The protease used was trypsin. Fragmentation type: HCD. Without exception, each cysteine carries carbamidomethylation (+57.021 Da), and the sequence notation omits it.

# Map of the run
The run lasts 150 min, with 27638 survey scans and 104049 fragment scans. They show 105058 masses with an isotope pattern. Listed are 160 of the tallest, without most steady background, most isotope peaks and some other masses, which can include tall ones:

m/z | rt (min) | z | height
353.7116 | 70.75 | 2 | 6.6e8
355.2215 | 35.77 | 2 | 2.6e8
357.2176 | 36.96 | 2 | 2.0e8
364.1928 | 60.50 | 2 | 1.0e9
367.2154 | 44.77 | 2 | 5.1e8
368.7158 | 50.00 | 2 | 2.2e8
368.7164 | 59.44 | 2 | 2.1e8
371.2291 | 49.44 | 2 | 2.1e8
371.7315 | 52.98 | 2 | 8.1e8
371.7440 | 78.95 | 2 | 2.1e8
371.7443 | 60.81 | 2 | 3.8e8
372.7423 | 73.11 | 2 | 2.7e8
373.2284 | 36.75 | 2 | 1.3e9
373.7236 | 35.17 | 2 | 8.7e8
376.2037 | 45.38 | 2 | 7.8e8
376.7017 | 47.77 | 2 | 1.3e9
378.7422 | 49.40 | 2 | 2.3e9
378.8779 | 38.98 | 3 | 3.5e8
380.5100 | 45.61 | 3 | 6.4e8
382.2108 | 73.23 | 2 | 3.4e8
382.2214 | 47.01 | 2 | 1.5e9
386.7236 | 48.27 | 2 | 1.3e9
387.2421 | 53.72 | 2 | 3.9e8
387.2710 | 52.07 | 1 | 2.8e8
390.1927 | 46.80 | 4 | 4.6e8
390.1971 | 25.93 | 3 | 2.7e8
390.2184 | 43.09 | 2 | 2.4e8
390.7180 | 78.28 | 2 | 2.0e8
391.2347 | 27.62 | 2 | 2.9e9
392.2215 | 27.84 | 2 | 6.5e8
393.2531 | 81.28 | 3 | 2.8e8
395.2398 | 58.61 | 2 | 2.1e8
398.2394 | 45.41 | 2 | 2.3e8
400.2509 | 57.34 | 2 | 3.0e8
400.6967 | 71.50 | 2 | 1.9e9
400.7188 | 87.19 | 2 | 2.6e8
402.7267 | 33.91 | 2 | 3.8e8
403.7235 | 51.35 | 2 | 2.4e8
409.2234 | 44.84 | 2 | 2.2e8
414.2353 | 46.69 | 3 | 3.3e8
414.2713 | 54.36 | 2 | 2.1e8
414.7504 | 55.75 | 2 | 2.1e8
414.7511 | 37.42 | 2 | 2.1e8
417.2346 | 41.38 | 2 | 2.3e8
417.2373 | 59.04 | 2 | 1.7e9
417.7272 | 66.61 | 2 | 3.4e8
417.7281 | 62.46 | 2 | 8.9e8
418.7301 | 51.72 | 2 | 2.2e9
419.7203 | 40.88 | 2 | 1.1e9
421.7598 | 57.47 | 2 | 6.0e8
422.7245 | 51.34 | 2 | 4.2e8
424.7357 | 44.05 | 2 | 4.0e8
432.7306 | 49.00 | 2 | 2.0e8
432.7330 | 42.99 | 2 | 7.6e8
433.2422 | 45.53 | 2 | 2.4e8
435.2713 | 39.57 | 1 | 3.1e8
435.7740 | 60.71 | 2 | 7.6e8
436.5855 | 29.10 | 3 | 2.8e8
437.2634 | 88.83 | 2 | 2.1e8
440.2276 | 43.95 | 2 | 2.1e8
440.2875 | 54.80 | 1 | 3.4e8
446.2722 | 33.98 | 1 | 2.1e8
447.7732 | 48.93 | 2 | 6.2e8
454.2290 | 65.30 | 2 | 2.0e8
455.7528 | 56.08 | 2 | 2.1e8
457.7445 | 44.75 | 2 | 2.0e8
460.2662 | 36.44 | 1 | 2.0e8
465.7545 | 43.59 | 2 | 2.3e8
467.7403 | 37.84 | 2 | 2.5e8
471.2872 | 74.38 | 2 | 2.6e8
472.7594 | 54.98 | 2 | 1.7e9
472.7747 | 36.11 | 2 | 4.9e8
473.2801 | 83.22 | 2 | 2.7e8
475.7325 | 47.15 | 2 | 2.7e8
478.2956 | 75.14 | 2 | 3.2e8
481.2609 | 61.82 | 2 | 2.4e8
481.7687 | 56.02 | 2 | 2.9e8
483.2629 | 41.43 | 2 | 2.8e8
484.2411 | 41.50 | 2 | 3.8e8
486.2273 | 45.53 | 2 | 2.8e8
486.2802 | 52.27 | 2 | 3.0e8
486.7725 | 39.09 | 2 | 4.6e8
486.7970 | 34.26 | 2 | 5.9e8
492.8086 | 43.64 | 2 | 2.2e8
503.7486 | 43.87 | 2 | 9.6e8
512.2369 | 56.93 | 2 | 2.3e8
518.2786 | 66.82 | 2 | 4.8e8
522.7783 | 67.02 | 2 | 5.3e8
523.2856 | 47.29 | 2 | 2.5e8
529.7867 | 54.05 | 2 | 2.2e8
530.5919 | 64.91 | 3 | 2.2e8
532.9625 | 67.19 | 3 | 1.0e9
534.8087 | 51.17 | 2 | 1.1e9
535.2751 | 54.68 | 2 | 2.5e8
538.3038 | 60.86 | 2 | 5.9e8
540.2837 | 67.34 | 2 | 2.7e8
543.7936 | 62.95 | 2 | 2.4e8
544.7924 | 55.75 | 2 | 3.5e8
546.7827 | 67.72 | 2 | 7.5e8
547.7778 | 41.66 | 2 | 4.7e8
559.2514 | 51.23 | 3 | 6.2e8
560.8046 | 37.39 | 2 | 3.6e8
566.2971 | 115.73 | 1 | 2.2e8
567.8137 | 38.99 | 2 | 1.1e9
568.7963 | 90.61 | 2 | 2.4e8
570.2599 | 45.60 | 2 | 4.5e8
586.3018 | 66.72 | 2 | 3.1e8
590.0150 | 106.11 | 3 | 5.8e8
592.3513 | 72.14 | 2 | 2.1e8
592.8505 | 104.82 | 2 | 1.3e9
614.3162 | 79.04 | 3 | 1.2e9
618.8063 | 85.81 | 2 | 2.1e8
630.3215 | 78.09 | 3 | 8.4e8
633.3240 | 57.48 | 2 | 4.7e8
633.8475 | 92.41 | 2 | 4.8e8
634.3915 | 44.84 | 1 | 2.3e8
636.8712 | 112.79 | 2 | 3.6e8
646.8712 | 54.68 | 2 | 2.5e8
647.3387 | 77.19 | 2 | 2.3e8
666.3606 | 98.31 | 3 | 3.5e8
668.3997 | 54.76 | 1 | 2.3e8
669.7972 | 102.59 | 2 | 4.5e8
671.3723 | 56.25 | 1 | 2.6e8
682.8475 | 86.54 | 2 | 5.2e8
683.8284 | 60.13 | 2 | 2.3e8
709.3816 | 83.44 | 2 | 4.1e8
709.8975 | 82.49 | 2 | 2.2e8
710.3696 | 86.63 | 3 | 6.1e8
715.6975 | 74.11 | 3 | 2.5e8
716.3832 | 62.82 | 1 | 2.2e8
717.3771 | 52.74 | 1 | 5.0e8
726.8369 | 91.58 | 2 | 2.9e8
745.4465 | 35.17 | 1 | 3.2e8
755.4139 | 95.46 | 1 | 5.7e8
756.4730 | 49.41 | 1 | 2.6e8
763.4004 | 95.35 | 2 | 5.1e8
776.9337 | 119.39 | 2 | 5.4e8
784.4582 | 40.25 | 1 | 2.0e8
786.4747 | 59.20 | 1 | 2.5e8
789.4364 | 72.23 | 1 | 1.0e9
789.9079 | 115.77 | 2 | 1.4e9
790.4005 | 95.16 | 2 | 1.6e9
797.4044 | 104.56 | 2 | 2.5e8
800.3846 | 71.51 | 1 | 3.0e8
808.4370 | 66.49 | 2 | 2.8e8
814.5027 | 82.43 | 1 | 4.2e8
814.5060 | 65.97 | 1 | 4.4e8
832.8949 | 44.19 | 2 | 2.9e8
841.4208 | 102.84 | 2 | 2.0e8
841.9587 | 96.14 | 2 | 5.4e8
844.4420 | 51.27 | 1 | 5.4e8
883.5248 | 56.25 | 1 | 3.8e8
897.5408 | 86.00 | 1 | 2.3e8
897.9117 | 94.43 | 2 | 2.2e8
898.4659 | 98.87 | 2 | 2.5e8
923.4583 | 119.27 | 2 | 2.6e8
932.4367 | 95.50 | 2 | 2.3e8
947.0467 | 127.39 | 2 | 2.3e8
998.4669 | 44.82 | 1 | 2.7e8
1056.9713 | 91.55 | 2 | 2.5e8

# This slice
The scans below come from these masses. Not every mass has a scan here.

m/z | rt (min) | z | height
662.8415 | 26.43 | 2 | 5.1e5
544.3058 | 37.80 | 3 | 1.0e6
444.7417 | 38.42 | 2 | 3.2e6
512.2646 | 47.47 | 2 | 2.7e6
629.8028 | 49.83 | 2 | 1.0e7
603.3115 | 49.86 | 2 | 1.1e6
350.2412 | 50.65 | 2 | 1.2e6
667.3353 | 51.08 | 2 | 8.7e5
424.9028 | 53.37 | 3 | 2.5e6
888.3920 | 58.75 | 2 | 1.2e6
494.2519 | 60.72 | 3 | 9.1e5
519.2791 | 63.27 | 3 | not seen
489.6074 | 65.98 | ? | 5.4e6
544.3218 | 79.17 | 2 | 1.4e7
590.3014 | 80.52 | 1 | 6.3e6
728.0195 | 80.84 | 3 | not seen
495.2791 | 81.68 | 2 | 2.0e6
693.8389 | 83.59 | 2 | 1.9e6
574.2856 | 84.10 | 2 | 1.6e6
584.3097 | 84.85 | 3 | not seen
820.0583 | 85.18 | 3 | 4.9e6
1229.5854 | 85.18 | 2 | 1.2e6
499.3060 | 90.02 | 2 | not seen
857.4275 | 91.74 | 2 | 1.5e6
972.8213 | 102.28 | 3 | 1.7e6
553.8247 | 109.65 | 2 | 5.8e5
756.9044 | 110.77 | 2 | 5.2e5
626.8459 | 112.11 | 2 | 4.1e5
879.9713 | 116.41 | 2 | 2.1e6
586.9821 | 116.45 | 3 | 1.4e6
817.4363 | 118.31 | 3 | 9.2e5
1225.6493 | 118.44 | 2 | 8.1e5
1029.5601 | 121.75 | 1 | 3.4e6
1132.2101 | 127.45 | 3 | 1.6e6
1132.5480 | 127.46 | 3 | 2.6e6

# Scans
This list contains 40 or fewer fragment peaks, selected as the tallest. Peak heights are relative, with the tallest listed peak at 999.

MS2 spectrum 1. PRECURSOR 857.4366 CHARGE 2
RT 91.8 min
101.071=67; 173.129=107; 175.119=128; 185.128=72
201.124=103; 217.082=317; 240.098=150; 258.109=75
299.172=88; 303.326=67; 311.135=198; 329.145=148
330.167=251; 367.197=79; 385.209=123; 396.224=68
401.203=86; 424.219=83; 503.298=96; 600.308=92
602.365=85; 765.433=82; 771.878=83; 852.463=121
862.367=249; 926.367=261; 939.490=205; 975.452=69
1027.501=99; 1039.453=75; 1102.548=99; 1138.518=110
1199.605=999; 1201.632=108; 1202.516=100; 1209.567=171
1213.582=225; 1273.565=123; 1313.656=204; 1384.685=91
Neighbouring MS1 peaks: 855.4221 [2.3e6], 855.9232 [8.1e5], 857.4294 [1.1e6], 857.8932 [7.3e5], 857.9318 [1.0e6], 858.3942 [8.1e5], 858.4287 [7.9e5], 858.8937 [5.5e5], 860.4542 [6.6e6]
Peak labels:
1199.605 → y10
217.082 → b2
330.167 → b3
939.490 → y8
1313.656 → y11
175.119 → y1
852.463 → y7
1102.548 → y9
503.298 → y4
600.308 → y10²⁺
1384.685 → y12
299.172 → internal LAN
401.203 → b4
602.365 → y5
765.433 → y6
185.128 → internal LA
396.224 → internal LANP
101.071 → imm(Q)
Match: SELANPYSSYVSQIR [0.90]

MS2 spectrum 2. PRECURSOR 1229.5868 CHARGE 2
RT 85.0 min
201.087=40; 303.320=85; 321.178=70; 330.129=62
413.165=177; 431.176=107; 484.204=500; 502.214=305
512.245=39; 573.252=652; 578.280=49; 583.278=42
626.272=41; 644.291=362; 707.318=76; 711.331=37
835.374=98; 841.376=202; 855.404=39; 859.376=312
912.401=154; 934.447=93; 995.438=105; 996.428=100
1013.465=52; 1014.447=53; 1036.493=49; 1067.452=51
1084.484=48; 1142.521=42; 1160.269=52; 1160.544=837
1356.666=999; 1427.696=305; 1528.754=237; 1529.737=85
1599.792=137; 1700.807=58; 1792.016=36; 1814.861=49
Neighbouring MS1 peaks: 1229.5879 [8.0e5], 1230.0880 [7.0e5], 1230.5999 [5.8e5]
Peak labels:
1356.666 → y12
1160.544 → y10
573.252 → b6
484.204 → b5-H2O
644.291 → b7
859.376 → b9
502.214 → b5
1427.696 → y13
1528.754 → y14
841.376 → b9-H2O
413.165 → b4-H2O
912.401 → b10-H2O
1599.792 → y15
431.176 → b4
835.374 → y7
934.447 → y8
707.318 → y6
321.178 → y3
330.129 → b3
1700.807 → y16
1014.447 → b11-NH3
1013.465 → b11-H2O
1814.861 → y17
578.280 → y5
1084.484 → b12-H2O
1142.521 → y10-H2O
626.272 → b7-H2O
201.087 → b2
711.331 → internal PEVQEQ
Match: [Acetyl]-SAETAAANTATAPVPEVQEQESSK [0.99]

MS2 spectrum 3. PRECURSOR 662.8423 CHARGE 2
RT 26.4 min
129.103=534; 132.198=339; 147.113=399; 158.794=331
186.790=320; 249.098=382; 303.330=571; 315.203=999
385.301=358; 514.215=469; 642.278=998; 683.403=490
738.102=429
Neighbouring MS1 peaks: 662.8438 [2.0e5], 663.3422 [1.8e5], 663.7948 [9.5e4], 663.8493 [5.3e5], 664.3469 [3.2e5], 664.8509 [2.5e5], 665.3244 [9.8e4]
Peak labels:
315.203 → y3
642.278 → b5
129.103 → y1-H2O
683.403 → y7
514.215 → b4
147.113 → y1
249.098 → b2
Match: [Gln->pyro-Glu]-QHQHQPVATPAK [0.90]

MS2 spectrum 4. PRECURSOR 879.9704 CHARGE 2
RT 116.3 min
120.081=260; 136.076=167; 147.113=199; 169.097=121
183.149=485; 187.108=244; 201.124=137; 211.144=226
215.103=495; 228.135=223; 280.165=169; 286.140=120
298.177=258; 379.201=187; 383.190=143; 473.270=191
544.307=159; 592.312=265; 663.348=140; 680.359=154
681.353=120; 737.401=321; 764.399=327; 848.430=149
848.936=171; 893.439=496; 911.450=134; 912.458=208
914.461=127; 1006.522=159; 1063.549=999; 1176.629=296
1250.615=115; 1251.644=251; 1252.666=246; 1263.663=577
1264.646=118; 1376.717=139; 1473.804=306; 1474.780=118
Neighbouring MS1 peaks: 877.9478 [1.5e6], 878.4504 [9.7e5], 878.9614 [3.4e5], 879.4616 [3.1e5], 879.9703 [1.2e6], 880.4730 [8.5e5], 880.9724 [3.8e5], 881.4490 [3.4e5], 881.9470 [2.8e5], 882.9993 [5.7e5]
Peak labels:
1063.549 → y11
1263.663 → y13
893.439 → y9
215.103 → b2
183.149 → internal PL-CO
764.399 → y8
737.401 → y15²⁺
1473.804 → y15
1176.629 → y12
592.312 → y6
298.177 → internal PLS
187.108 → a2
211.144 → internal PL
147.113 → y1
379.201 → y3
280.165 → internal PLS-H2O
1006.522 → y10
680.359 → y14-NH3²⁺
383.190 → b4
663.348 → y7
201.124 → internal LS
169.097 → internal AP
286.140 → b3
Match: DVAPLSLGIETAGGVMTK [0.99]

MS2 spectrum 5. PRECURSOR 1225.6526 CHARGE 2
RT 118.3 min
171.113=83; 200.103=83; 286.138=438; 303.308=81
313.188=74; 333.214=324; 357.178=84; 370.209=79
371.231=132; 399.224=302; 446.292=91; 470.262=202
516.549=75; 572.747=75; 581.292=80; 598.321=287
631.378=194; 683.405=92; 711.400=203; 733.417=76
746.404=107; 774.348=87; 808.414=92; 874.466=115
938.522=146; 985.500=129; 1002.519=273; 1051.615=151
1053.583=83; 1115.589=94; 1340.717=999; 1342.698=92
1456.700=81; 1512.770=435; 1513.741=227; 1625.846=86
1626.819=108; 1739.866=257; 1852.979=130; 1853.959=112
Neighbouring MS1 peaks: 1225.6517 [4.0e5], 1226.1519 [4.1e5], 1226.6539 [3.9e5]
Peak labels:
1340.717 → y12
286.138 → b3
1512.770 → y14
333.214 → y3
399.224 → b4
598.321 → b6
1002.519 → y9
1739.866 → y16
711.400 → b7
470.262 → b5
631.378 → y6
938.522 → b9
371.231 → a4
1852.979 → y17
985.500 → y9-NH3
874.466 → y8
746.404 → y7
1115.589 → y10
808.414 → b8-NH3
683.405 → a7
446.292 → y4
1625.846 → y15
171.113 → internal LG
200.103 → internal AQ
581.292 → b6-NH3
370.209 → internal QIQ
313.188 → internal IAQ
Match: DLGIAQINLGDPQIQQDGQISVK [0.99]

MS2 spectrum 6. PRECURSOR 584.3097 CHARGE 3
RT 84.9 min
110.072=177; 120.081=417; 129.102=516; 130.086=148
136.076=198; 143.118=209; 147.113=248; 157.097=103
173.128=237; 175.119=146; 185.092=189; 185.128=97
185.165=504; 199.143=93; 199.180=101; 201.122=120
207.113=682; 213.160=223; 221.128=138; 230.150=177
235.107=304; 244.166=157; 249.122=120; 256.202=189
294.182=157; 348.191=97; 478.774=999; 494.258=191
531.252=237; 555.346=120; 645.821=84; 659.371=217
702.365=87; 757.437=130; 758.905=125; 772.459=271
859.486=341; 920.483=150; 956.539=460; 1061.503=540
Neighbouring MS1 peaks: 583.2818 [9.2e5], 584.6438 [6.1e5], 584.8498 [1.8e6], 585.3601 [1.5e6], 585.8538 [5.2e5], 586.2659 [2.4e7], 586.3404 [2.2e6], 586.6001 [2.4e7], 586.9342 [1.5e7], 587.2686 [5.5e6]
Peak labels:
207.113 → a2
1061.503 → y9
120.081 → imm(F)
235.107 → b2
531.252 → y9²⁺
175.119 → y1
758.905 → y13²⁺
348.191 → b3
702.365 → y12²⁺
645.821 → y11²⁺
Match: SFLITKPCDNLSSLR [0.90]

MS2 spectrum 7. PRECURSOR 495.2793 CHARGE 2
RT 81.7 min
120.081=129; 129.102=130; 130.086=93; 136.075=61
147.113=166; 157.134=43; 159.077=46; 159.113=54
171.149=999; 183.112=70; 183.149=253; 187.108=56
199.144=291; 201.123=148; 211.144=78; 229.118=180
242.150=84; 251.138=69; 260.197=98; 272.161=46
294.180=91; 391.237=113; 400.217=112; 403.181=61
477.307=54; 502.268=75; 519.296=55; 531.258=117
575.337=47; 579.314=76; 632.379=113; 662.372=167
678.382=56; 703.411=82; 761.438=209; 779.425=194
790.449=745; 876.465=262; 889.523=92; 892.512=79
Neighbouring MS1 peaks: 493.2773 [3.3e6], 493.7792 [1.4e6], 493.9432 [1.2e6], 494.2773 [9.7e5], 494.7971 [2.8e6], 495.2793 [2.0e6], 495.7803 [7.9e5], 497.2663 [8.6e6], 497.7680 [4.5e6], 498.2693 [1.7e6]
Peak labels:
876.465 → y8
761.438 → y7
229.118 → b2
662.372 → y6
147.113 → y1
201.123 → a2
129.102 → y1-H2O
260.197 → y2
130.086 → y1-NH3
403.181 → internal SSDL
575.337 → y5
Match: IDVSSDLLK [0.99]

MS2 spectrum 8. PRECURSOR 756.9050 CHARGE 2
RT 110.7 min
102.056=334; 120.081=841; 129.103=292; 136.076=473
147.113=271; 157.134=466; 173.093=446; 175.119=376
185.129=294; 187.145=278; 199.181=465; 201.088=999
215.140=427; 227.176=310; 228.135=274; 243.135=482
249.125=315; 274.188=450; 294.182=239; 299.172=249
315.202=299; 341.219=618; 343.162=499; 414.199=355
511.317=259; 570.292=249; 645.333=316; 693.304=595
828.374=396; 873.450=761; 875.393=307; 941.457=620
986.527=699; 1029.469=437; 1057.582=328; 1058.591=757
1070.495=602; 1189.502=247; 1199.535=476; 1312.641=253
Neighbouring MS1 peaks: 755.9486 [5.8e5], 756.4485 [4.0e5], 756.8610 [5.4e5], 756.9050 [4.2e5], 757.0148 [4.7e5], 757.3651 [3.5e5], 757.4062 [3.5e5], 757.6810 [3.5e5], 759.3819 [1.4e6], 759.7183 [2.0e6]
Peak labels:
873.450 → y8
986.527 → y9
343.162 → internal IND
157.134 → a2
274.188 → y2
175.119 → y1
414.199 → b4
645.333 → y6
185.129 → b2
299.172 → b3
Match: AINDLIDLAQGDVR [0.99]

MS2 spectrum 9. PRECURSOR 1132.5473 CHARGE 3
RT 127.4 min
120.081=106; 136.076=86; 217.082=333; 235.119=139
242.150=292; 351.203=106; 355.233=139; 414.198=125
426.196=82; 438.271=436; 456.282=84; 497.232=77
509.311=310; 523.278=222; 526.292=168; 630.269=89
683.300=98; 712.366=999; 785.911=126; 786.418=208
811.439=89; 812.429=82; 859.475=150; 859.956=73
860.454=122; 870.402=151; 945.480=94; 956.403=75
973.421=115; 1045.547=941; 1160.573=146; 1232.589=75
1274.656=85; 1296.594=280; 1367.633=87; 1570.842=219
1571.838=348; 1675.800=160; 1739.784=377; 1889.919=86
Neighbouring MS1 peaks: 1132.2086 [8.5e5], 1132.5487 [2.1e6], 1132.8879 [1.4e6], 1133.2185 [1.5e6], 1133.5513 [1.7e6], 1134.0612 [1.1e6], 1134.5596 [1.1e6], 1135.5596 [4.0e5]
Peak labels:
712.366 → y6
1045.547 → y9
217.082 → b2
523.278 → y9²⁺
786.418 → y14²⁺ 13C
1160.573 → y10
235.119 → internal PH
785.911 → y14²⁺
973.421 → b11
120.081 → imm(F)
351.203 → y3
683.300 → b8-H2O
811.439 → y7
630.269 → b7
136.076 → imm(Y)
426.196 → b5-H2O
497.232 → b6-H2O
956.403 → b11-NH3
Match: TDLGGADASNAYAAEVGNFPSLIDPHVPTYGFK via the M+1 peak [0.45]; TDLGGADASNAYAAEVGN[Deamidated]FPSLIDPHVPTYGFK [0.40]
The 1 Da shift has two readings: isotope or deamidation.

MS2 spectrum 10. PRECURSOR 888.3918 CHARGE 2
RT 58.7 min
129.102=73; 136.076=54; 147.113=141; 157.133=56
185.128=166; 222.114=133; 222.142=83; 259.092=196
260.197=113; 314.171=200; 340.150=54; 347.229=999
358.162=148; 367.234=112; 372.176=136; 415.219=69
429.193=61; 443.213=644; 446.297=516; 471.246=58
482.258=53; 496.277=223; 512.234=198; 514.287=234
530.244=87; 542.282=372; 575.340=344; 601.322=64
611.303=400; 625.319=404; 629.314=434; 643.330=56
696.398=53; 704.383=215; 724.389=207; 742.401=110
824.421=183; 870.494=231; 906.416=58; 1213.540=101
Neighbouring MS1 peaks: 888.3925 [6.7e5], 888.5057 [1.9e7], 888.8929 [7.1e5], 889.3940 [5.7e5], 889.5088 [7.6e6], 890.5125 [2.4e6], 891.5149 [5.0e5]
Peak labels:
147.113 → y1
1213.540 → y12
530.244 → y5-NH3
129.102 → y1-H2O
906.416 → y9
136.076 → imm(Y)
Match: GNYEVSGYGSQSVGDEK [0.60]

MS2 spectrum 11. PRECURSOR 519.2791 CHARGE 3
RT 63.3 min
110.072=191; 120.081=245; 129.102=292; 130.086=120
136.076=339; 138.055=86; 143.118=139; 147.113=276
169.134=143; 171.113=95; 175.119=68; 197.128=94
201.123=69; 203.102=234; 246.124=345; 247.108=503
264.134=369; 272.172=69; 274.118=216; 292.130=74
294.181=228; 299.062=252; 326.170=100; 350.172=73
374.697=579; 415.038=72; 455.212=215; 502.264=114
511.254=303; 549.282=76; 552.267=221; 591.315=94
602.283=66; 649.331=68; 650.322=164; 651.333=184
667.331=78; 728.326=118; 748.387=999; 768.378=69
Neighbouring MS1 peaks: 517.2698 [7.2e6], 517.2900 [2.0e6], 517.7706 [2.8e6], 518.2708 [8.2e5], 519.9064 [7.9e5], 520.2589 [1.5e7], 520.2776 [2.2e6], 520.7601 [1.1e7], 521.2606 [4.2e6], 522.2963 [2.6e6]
Peak labels:
129.102 → a2
147.113 → y1
120.081 → imm(F)
110.072 → imm(H)
130.086 → y1-NH3
502.264 → y5
768.378 → y7-H2O
649.331 → y6
Match: VGGTTAIVAHFPSNGK [0.60]

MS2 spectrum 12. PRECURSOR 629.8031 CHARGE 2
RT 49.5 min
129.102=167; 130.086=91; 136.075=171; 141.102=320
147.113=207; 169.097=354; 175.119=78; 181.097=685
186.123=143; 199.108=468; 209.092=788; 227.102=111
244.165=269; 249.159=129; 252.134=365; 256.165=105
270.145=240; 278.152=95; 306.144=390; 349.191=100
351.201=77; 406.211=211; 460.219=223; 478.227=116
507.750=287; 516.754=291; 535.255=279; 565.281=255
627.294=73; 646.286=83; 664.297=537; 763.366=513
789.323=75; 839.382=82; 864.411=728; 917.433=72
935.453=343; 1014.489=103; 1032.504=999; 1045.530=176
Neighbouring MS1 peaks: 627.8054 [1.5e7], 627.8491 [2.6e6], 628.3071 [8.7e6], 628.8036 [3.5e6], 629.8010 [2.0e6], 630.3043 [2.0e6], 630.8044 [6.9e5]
Peak labels:
1032.504 → y9
209.092 → b2-H2O
864.411 → y7
664.297 → y5
763.366 → y6
199.108 → a2
306.144 → b3-H2O
252.134 → internal PAT-H2O
169.097 → internal PA
935.453 → y8
141.102 → internal PA-CO
516.754 → y9²⁺
507.750 → y9-H2O²⁺
535.255 → y4
565.281 → y10²⁺
270.145 → internal PAT
406.211 → y3
147.113 → y1
129.102 → y1-H2O
478.227 → b5-H2O
227.102 → b2
1014.489 → y9-H2O
130.086 → y1-NH3
646.286 → y5-H2O
627.294 → internal PATVEE
917.433 → y8-H2O
Match: EPPATVEECVK [0.99]

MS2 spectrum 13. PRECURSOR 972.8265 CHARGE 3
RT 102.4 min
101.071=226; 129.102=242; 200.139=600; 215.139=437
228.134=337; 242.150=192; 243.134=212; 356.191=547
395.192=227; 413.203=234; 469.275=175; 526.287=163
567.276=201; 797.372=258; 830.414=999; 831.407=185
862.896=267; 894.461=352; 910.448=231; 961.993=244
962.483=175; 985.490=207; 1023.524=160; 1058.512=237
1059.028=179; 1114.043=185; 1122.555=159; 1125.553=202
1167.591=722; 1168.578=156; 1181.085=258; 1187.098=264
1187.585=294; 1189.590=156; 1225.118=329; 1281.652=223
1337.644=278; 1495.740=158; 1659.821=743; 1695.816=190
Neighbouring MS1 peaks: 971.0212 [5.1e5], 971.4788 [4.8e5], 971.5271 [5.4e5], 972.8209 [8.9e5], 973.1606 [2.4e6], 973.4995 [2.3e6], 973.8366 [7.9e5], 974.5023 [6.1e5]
Peak labels:
830.414 → y15²⁺
1659.821 → y15
200.139 → internal AK
215.139 → a2
894.461 → y16²⁺
1337.644 → y12
1187.098 → y21²⁺
797.372 → y7
129.102 → y1-H2O
1058.512 → b9
413.203 → b4-H2O
910.448 → y8
101.071 → imm(Q)
243.134 → b2
985.490 → y18-NH3²⁺
567.276 → y5
1114.043 → y20-NH3²⁺
526.287 → b5-H2O
1023.524 → y9
1122.555 → y20²⁺
Match: ELTSLEQEQAKPPQANELLTETFGDK [0.90]

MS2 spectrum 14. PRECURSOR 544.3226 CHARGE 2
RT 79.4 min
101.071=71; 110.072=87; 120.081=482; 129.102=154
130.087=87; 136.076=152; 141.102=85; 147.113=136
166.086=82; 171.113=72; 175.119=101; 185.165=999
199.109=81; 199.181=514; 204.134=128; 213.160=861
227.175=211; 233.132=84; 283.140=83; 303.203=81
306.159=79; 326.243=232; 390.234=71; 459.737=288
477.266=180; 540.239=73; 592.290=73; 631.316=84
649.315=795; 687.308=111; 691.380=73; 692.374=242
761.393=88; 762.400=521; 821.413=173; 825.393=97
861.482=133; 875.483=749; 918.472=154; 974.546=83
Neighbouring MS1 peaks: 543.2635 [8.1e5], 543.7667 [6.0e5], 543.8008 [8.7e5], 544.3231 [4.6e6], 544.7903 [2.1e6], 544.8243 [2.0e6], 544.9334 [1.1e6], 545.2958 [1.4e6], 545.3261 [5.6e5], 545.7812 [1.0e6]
Peak labels:
185.165 → a2
213.160 → b2
649.315 → y7
875.483 → y9
762.400 → y8
199.181 → internal LL-CO
326.243 → b3
227.175 → internal LL
477.266 → y5
129.102 → y1-H2O
147.113 → y1
204.134 → y2
130.087 → y1-NH3
974.546 → y10
303.203 → y3
592.290 → y6
171.113 → internal LG
390.234 → y4
Match: LVLLGDSSVGK [0.98]

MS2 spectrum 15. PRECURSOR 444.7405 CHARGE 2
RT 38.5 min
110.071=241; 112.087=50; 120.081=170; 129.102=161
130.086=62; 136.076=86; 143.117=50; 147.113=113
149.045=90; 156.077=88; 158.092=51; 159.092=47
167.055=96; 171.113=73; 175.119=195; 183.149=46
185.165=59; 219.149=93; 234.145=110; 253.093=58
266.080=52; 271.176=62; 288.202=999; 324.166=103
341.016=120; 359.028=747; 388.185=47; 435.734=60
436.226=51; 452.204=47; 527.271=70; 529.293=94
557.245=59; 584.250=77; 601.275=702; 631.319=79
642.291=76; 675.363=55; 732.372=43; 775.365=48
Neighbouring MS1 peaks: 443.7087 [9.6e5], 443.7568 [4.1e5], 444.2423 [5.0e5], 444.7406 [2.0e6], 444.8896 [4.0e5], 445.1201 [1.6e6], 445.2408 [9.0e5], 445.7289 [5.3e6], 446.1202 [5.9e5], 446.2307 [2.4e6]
Peak labels:
288.202 → y2
601.275 → b5
175.119 → y1
631.319 → y5
584.250 → b5-NH3
271.176 → y2-NH3
435.734 → parent-H2O²⁺
158.092 → y1-NH3
436.226 → parent-NH3²⁺
112.087 → imm(R-NH3)
732.372 → y6
Match: RTPMDLR [0.98]

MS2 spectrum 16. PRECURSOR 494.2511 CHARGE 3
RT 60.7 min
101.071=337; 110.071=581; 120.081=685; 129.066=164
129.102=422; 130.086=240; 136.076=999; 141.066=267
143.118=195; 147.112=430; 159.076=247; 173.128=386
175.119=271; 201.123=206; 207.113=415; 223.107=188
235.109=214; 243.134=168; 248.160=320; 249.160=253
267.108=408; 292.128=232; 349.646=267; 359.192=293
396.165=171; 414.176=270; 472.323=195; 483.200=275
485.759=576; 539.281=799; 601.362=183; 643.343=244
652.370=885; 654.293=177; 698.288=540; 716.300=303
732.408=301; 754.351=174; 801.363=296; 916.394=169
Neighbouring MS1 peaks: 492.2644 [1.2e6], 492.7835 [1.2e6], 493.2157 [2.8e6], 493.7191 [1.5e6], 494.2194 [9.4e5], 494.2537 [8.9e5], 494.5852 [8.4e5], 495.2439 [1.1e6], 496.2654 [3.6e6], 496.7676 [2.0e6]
Peak labels:
136.076 → imm(Y)
652.370 → y5
539.281 → y4
120.081 → imm(F)
110.071 → imm(H)
698.288 → b6-H2O
147.112 → y1
129.102 → y1-H2O
207.113 → internal FS-CO
267.108 → b2
173.128 → internal SI-CO
101.071 → imm(Q)
248.160 → y2
716.300 → b6
359.192 → y3-NH3
483.200 → b4-H2O
414.176 → b3
349.646 → b6-H2O²⁺
130.086 → y1-NH3
292.128 → internal YQ
235.109 → internal FS
201.123 → internal SI
396.165 → b3-H2O
Match: HEFSQSIIYQTK [0.99]

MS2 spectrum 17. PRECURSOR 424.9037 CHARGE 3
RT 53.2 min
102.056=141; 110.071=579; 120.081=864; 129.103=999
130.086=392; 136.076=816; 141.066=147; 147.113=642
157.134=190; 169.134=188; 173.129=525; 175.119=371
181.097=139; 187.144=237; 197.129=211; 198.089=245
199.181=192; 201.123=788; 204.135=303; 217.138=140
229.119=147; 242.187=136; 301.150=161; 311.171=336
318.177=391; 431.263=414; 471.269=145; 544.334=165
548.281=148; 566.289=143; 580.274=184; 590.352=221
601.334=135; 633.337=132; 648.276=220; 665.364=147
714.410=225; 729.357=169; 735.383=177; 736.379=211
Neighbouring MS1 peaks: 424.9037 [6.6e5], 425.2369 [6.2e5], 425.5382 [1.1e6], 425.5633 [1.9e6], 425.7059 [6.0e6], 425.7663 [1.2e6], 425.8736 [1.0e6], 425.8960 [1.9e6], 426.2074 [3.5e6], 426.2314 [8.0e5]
Peak labels:
129.103 → y1-H2O
136.076 → imm(Y)
147.113 → y1
110.071 → imm(H)
431.263 → y4
130.086 → y1-NH3
318.177 → y3
204.135 → y2
729.357 → b6
301.150 → y3-NH3
548.281 → b5-H2O
566.289 → b5
102.056 → imm(E)
Match: LVHSEYLINGK [0.98]

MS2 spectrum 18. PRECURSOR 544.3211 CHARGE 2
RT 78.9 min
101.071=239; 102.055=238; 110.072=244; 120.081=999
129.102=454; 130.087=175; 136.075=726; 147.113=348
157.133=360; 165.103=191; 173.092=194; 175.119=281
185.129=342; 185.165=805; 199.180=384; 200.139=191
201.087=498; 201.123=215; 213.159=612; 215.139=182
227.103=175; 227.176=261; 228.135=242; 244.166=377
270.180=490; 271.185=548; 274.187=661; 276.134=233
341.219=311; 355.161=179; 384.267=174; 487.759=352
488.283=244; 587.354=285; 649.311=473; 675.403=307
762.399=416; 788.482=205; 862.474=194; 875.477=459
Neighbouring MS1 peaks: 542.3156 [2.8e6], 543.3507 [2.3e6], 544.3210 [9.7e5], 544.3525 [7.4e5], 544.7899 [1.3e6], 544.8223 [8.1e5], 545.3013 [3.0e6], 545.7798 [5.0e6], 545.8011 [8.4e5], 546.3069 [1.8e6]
The same precursor as scan 14. The peaks in common include scan 14's b2, y1, y7, y8 and y9.
Peak labels:
185.165 → a2
213.159 → b2
649.311 → y7
875.477 → y9
129.102 → y1-H2O
762.399 → y8
147.113 → y1
130.087 → y1-NH3
Match: LVLLGDSSVGK [0.90]

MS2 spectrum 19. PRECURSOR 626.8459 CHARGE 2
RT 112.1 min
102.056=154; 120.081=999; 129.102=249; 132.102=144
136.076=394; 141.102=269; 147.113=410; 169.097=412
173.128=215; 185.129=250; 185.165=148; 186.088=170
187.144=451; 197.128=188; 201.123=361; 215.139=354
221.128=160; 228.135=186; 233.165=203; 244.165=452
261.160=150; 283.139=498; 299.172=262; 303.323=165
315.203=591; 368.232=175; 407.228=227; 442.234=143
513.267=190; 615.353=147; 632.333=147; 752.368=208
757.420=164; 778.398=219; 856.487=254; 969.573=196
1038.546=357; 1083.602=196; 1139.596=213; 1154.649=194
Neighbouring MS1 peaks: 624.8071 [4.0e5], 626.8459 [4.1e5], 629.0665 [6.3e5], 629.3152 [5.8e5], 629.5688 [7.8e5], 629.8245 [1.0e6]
Peak labels:
120.081 → imm(F)
244.165 → y2
187.144 → a2
147.113 → y1
136.076 → imm(Y)
1038.546 → y8
215.139 → b2
129.102 → y1-H2O
407.228 → y3
778.398 → y6
1139.596 → y9
233.165 → internal FL-CO
197.128 → b2-H2O
102.056 → imm(E)
261.160 → internal FL
632.333 → y5-NH3
Match: ITFLEELYPK [0.99]

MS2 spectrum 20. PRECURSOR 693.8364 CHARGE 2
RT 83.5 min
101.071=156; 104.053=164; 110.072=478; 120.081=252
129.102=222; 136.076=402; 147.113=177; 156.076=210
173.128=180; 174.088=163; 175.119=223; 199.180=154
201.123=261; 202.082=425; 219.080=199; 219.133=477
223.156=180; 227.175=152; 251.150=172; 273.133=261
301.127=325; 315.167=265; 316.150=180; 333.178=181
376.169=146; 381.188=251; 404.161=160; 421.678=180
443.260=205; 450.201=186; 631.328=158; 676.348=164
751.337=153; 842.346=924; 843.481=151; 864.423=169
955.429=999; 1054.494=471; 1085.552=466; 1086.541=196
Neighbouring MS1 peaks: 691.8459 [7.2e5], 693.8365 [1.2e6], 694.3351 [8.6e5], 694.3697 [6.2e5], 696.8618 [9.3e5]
Peak labels:
955.429 → b8
842.346 → b7
110.072 → imm(H)
219.133 → y2
1054.494 → b9
202.082 → internal NS
315.167 → y3-H2O
201.123 → y2-H2O
333.178 → y3
223.156 → a2
421.678 → b7²⁺
316.150 → y3-NH3
251.150 → b2
174.088 → internal NS-CO
Match: HLNTSCELVNSL [0.85]

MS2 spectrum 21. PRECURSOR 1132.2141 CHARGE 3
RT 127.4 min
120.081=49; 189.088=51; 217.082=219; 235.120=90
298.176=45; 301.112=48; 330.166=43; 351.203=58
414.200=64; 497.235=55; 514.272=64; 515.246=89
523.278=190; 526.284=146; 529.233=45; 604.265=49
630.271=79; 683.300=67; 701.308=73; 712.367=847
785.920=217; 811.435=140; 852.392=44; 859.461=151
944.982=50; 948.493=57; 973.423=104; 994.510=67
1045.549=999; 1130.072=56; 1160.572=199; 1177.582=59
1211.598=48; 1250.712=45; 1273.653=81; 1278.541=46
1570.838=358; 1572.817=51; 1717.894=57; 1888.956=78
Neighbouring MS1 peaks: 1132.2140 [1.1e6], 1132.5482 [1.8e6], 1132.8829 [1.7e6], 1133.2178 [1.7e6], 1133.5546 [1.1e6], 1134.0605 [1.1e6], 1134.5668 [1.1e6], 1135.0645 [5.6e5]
Peak labels:
1045.549 → y9
712.367 → y6
1570.838 → y14
217.082 → b2
785.920 → y14²⁺
1160.572 → y10
523.278 → y9²⁺
859.461 → y15²⁺
526.284 → internal PSLID
811.435 → y7
973.423 → b11
235.120 → internal PH
515.246 → b6
1273.653 → y11
630.271 → b7
1888.956 → y17
701.308 → b8
994.510 → y18²⁺
683.300 → b8-H2O
514.272 → y4
351.203 → y3
1717.894 → y15
948.493 → y8
1130.072 → y21²⁺
497.235 → b6-H2O
189.088 → a2
944.982 → y17²⁺
120.081 → imm(F)
301.112 → internal GGAD
1211.598 → y22²⁺
1278.541 → b14
298.176 → internal PSL
330.166 → b3
Match: TDLGGADASNAYAAEVGNFPSLIDPHVPTYGFK [0.99]

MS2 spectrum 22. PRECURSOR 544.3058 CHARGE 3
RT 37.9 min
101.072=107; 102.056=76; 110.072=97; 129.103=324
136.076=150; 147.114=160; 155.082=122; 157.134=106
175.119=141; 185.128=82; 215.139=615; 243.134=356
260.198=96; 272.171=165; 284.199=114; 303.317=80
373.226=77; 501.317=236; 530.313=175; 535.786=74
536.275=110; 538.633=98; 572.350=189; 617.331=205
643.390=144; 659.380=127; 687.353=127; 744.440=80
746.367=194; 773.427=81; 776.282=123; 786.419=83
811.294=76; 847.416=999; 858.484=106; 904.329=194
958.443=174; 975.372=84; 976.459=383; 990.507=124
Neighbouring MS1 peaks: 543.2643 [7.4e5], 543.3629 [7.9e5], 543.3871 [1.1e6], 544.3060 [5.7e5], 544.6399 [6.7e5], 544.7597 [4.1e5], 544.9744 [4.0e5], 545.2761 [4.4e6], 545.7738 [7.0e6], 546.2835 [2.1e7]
Peak labels:
501.317 → y4
572.350 → y5
530.313 → b4
272.171 → y2
136.076 → imm(Y)
643.390 → b5
175.119 → y1
659.380 → y6
858.484 → b7
538.633 → parent-NH3³⁺
773.427 → y7
744.440 → b6
Match: YRPIITNNSATKPR [0.99]

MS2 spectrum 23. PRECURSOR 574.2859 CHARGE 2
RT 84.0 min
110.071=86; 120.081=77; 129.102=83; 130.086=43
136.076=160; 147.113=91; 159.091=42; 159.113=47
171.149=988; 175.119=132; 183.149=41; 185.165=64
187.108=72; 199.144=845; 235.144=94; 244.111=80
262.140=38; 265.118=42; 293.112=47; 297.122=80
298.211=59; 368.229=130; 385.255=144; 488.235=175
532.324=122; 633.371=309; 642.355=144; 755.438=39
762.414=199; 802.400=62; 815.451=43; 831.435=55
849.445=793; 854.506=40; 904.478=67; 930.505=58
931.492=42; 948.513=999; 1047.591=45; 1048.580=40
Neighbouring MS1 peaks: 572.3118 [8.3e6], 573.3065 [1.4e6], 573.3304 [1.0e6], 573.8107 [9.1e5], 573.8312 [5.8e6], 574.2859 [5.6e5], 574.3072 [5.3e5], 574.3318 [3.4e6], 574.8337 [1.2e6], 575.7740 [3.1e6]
Peak labels:
147.113 → y1
129.102 → y1-H2O
904.478 → y7
130.086 → y1-NH3
159.091 → imm(W)
Match: NEWEESLLK [0.55]

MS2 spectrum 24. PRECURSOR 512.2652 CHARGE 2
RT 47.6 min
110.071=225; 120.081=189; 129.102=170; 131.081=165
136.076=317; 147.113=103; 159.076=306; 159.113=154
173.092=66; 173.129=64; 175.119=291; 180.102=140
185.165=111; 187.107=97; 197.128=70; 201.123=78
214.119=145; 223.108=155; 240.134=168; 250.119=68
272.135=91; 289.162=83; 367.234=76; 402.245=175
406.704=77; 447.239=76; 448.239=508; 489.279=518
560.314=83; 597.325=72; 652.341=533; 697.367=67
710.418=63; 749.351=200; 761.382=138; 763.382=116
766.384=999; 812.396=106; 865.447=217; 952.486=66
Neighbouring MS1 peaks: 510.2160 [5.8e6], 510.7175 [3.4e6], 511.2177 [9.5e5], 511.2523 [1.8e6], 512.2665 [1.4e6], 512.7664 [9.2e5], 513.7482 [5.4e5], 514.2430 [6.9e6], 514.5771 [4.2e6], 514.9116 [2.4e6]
Peak labels:
766.384 → y6
652.341 → y5
489.279 → y4
136.076 → imm(Y)
159.076 → b2
175.119 → y1
865.447 → y7
749.351 → y6-NH3
402.245 → y3
240.134 → b3-H2O
131.081 → a2
159.113 → internal SV-CO
214.119 → internal VN
187.107 → internal SV
272.135 → y2-NH3
289.162 → y2
201.123 → internal SI
952.486 → y8
173.129 → internal SI-CO
Match: ASVNYSINR [0.99]

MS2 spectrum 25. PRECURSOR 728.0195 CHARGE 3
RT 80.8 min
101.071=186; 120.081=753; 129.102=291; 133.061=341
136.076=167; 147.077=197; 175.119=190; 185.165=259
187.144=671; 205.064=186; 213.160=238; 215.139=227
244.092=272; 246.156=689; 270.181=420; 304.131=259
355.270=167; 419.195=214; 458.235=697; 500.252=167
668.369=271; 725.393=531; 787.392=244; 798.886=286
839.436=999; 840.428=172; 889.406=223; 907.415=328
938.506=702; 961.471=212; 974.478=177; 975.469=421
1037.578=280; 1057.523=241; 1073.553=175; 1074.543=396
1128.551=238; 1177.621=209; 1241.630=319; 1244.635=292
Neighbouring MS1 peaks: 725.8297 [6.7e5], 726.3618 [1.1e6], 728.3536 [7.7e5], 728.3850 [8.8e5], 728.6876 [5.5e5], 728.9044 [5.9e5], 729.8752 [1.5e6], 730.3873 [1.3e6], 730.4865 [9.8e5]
Peak labels:
120.081 → imm(F)
133.061 → y1
907.415 → b8
798.886 → b14²⁺
244.092 → y2-H2O
1057.523 → y9
889.406 → b8-H2O
101.071 → imm(Q)
136.076 → imm(Y)
Match: KPDYSSQTFADSLRPINEN [0.90]

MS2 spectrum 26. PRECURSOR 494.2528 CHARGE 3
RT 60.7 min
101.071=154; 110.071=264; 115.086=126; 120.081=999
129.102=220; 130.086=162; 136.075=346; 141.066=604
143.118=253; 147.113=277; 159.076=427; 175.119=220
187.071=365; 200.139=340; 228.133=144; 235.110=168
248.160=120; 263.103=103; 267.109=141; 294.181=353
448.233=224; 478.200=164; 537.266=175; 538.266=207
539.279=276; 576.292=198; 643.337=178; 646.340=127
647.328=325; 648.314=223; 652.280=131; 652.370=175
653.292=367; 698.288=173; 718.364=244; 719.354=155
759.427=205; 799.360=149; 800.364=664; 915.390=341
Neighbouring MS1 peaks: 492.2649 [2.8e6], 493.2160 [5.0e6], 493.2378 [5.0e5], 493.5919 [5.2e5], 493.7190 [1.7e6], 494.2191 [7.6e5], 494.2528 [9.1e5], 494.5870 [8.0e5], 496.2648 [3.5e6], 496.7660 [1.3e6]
Same precursor as scan 16 and at about the same time. Shared peaks include that scan's b2, y1, y2, y4 and y5.
Peak labels:
120.081 → imm(F)
136.075 → imm(Y)
147.113 → y1
539.279 → y4
110.071 → imm(H)
129.102 → y1-H2O
652.370 → y5
698.288 → b6-H2O
130.086 → y1-NH3
101.071 → imm(Q)
267.109 → b2
248.160 → y2
Match: HEFSQSIIYQTK [0.90]

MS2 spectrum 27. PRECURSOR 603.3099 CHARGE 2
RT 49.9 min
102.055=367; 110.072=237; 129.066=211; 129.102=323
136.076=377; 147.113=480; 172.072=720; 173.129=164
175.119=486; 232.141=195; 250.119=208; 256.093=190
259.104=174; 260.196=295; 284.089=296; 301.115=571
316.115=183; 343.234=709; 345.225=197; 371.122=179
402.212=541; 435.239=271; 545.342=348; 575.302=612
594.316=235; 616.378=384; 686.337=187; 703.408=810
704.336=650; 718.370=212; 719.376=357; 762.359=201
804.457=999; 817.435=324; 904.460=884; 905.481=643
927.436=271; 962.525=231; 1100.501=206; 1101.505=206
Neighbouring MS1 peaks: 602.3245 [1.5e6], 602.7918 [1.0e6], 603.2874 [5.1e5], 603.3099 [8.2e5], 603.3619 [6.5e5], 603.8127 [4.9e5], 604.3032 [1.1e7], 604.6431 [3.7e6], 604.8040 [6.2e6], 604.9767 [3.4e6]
Peak labels:
804.457 → y8
703.408 → y7
301.115 → b4
175.119 → y1
616.378 → y6
545.342 → y5
962.525 → y10
129.066 → b2
345.225 → y3
232.141 → y2
Match: AGDGTTSATVLGR [0.99]

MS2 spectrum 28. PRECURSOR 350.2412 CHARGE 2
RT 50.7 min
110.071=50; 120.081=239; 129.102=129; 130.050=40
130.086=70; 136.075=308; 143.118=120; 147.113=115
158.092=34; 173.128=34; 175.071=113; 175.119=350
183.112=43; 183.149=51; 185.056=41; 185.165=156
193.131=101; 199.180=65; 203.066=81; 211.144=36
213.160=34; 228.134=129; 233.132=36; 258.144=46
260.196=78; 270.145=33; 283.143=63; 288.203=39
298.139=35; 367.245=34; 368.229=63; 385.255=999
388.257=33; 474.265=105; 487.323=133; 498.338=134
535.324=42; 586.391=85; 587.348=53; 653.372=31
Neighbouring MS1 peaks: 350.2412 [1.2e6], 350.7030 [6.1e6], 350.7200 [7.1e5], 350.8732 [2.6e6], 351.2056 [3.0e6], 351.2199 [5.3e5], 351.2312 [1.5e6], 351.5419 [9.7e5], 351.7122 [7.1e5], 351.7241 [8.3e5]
Peak labels: none
Match: no peptide assigned

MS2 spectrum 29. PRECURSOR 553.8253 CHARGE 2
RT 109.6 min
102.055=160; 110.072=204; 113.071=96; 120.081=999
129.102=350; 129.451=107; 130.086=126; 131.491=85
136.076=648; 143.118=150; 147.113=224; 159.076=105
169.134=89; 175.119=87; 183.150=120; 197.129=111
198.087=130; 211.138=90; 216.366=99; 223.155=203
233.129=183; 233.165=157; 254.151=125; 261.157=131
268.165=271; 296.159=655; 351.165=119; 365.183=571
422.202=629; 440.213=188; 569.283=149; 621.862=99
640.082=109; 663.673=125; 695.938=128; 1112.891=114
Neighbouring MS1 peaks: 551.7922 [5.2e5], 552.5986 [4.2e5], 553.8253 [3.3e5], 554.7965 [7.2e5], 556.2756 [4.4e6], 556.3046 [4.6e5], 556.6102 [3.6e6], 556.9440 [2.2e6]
Peak labels: none
Match: no reliable match

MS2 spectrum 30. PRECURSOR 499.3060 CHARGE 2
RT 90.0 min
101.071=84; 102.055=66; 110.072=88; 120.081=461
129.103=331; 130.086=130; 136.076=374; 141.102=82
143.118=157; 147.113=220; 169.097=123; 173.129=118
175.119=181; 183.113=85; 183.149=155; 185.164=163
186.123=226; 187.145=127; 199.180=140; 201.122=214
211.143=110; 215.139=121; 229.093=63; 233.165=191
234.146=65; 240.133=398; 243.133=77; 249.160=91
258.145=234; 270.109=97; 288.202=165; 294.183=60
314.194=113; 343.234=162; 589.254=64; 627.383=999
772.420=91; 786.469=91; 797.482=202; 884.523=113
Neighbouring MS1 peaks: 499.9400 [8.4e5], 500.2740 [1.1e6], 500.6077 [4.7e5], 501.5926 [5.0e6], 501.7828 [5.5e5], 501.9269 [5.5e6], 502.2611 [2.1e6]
Peak labels:
627.383 → y5
240.133 → b3-H2O
258.145 → b3
201.122 → b2
797.482 → y7
175.119 → y1
288.202 → y2
183.149 → internal IP-CO
215.139 → internal IE-CO
173.129 → a2
884.523 → y8
314.194 → y5²⁺
211.143 → internal IP
183.113 → b2-H2O
243.133 → internal IE
102.055 → imm(E)
Match: LSGIPIELR [0.85]

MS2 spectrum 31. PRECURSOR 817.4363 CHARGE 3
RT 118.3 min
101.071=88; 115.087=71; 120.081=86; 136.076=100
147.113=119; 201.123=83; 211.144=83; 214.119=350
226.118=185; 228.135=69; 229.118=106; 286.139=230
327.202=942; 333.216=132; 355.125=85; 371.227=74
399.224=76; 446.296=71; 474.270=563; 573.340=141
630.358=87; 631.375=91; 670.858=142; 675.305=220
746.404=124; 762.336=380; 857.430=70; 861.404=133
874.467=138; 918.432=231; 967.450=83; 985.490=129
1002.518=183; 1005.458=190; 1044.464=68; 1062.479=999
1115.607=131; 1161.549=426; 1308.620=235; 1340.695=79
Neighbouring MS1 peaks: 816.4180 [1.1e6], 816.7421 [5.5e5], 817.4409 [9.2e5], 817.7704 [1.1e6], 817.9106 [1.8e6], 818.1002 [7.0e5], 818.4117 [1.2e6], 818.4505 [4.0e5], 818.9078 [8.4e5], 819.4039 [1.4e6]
The same neutral mass as scan 5, in a different charge state and at about the same time. Recurring here: that scan's y3, y4, y6, y7, y8, y9, y10 and y12.
Peak labels:
286.139 → b3
1002.518 → y9
670.858 → y12²⁺
874.467 → y8
333.216 → y3
1115.607 → y10
985.490 → y9-NH3
746.404 → y7
147.113 → y1
229.118 → b2
631.375 → y6
101.071 → imm(Q)
201.123 → a2
1340.695 → y12
399.224 → b4
371.227 → a4
446.296 → y4
857.430 → y8-NH3
Match: DLGIAQINLGDPQIQQDGQISVK [0.99]

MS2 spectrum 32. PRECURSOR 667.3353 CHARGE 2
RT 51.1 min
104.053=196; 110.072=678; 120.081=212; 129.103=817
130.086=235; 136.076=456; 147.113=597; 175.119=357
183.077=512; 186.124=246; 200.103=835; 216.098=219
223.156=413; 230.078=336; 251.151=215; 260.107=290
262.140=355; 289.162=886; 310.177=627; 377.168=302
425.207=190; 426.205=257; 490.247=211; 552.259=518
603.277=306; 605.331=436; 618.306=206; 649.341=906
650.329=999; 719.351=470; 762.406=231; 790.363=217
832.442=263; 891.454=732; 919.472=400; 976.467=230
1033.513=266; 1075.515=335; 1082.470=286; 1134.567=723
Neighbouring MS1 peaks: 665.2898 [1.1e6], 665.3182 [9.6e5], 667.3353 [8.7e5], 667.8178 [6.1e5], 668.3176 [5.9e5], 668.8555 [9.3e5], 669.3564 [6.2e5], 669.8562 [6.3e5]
Peak labels:
200.103 → b2
129.103 → y1-H2O
1134.567 → y10
147.113 → y1
183.077 → b2-NH3
719.351 → y6
919.472 → y8
262.140 → y2
377.168 → y3
1033.513 → y9
832.442 → y7
130.086 → y1-NH3
490.247 → y4
618.306 → y5
Match: AQTNSLTQIDDK [0.99]

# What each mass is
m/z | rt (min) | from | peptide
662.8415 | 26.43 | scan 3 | [Gln->pyro-Glu]-QHQHQPVATPAK
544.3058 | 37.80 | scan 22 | YRPIITNNSATKPR
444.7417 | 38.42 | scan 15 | RTPMDLR
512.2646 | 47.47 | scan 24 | ASVNYSINR
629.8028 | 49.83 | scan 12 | EPPATVEECVK
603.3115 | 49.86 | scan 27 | AGDGTTSATVLGR
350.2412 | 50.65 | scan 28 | not assigned
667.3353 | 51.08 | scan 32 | AQTNSLTQIDDK
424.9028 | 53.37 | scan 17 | LVHSEYLINGK
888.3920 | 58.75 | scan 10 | GNYEVSGYGSQSVGDEK (uncertain)
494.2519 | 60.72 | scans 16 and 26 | HEFSQSIIYQTK
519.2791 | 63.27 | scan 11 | VGGTTAIVAHFPSNGK (uncertain)
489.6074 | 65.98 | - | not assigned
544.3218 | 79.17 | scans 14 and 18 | LVLLGDSSVGK
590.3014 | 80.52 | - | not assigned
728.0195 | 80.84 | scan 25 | KPDYSSQTFADSLRPINEN
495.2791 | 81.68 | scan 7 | IDVSSDLLK
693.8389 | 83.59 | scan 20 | HLNTSCELVNSL
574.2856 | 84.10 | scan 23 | NEWEESLLK (uncertain)
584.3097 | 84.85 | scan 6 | SFLITKPCDNLSSLR
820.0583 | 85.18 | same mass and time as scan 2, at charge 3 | [Acetyl]-SAETAAANTATAPVPEVQEQESSK
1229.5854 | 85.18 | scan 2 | [Acetyl]-SAETAAANTATAPVPEVQEQESSK
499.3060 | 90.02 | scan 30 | LSGIPIELR
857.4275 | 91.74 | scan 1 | SELANPYSSYVSQIR
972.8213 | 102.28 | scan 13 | ELTSLEQEQAKPPQANELLTETFGDK
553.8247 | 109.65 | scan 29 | not assigned
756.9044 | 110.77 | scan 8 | AINDLIDLAQGDVR
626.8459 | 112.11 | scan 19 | ITFLEELYPK
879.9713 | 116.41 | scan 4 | DVAPLSLGIETAGGVMTK
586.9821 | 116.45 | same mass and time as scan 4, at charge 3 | DVAPLSLGIETAGGVMTK
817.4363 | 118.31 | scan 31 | DLGIAQINLGDPQIQQDGQISVK
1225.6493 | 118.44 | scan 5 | DLGIAQINLGDPQIQQDGQISVK
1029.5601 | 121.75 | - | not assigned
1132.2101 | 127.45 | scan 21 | TDLGGADASNAYAAEVGNFPSLIDPHVPTYGFK
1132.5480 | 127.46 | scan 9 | TDLGGADASNAYAAEVGNFPSLIDPHVPTYGFK via the M+1 peak (uncertain)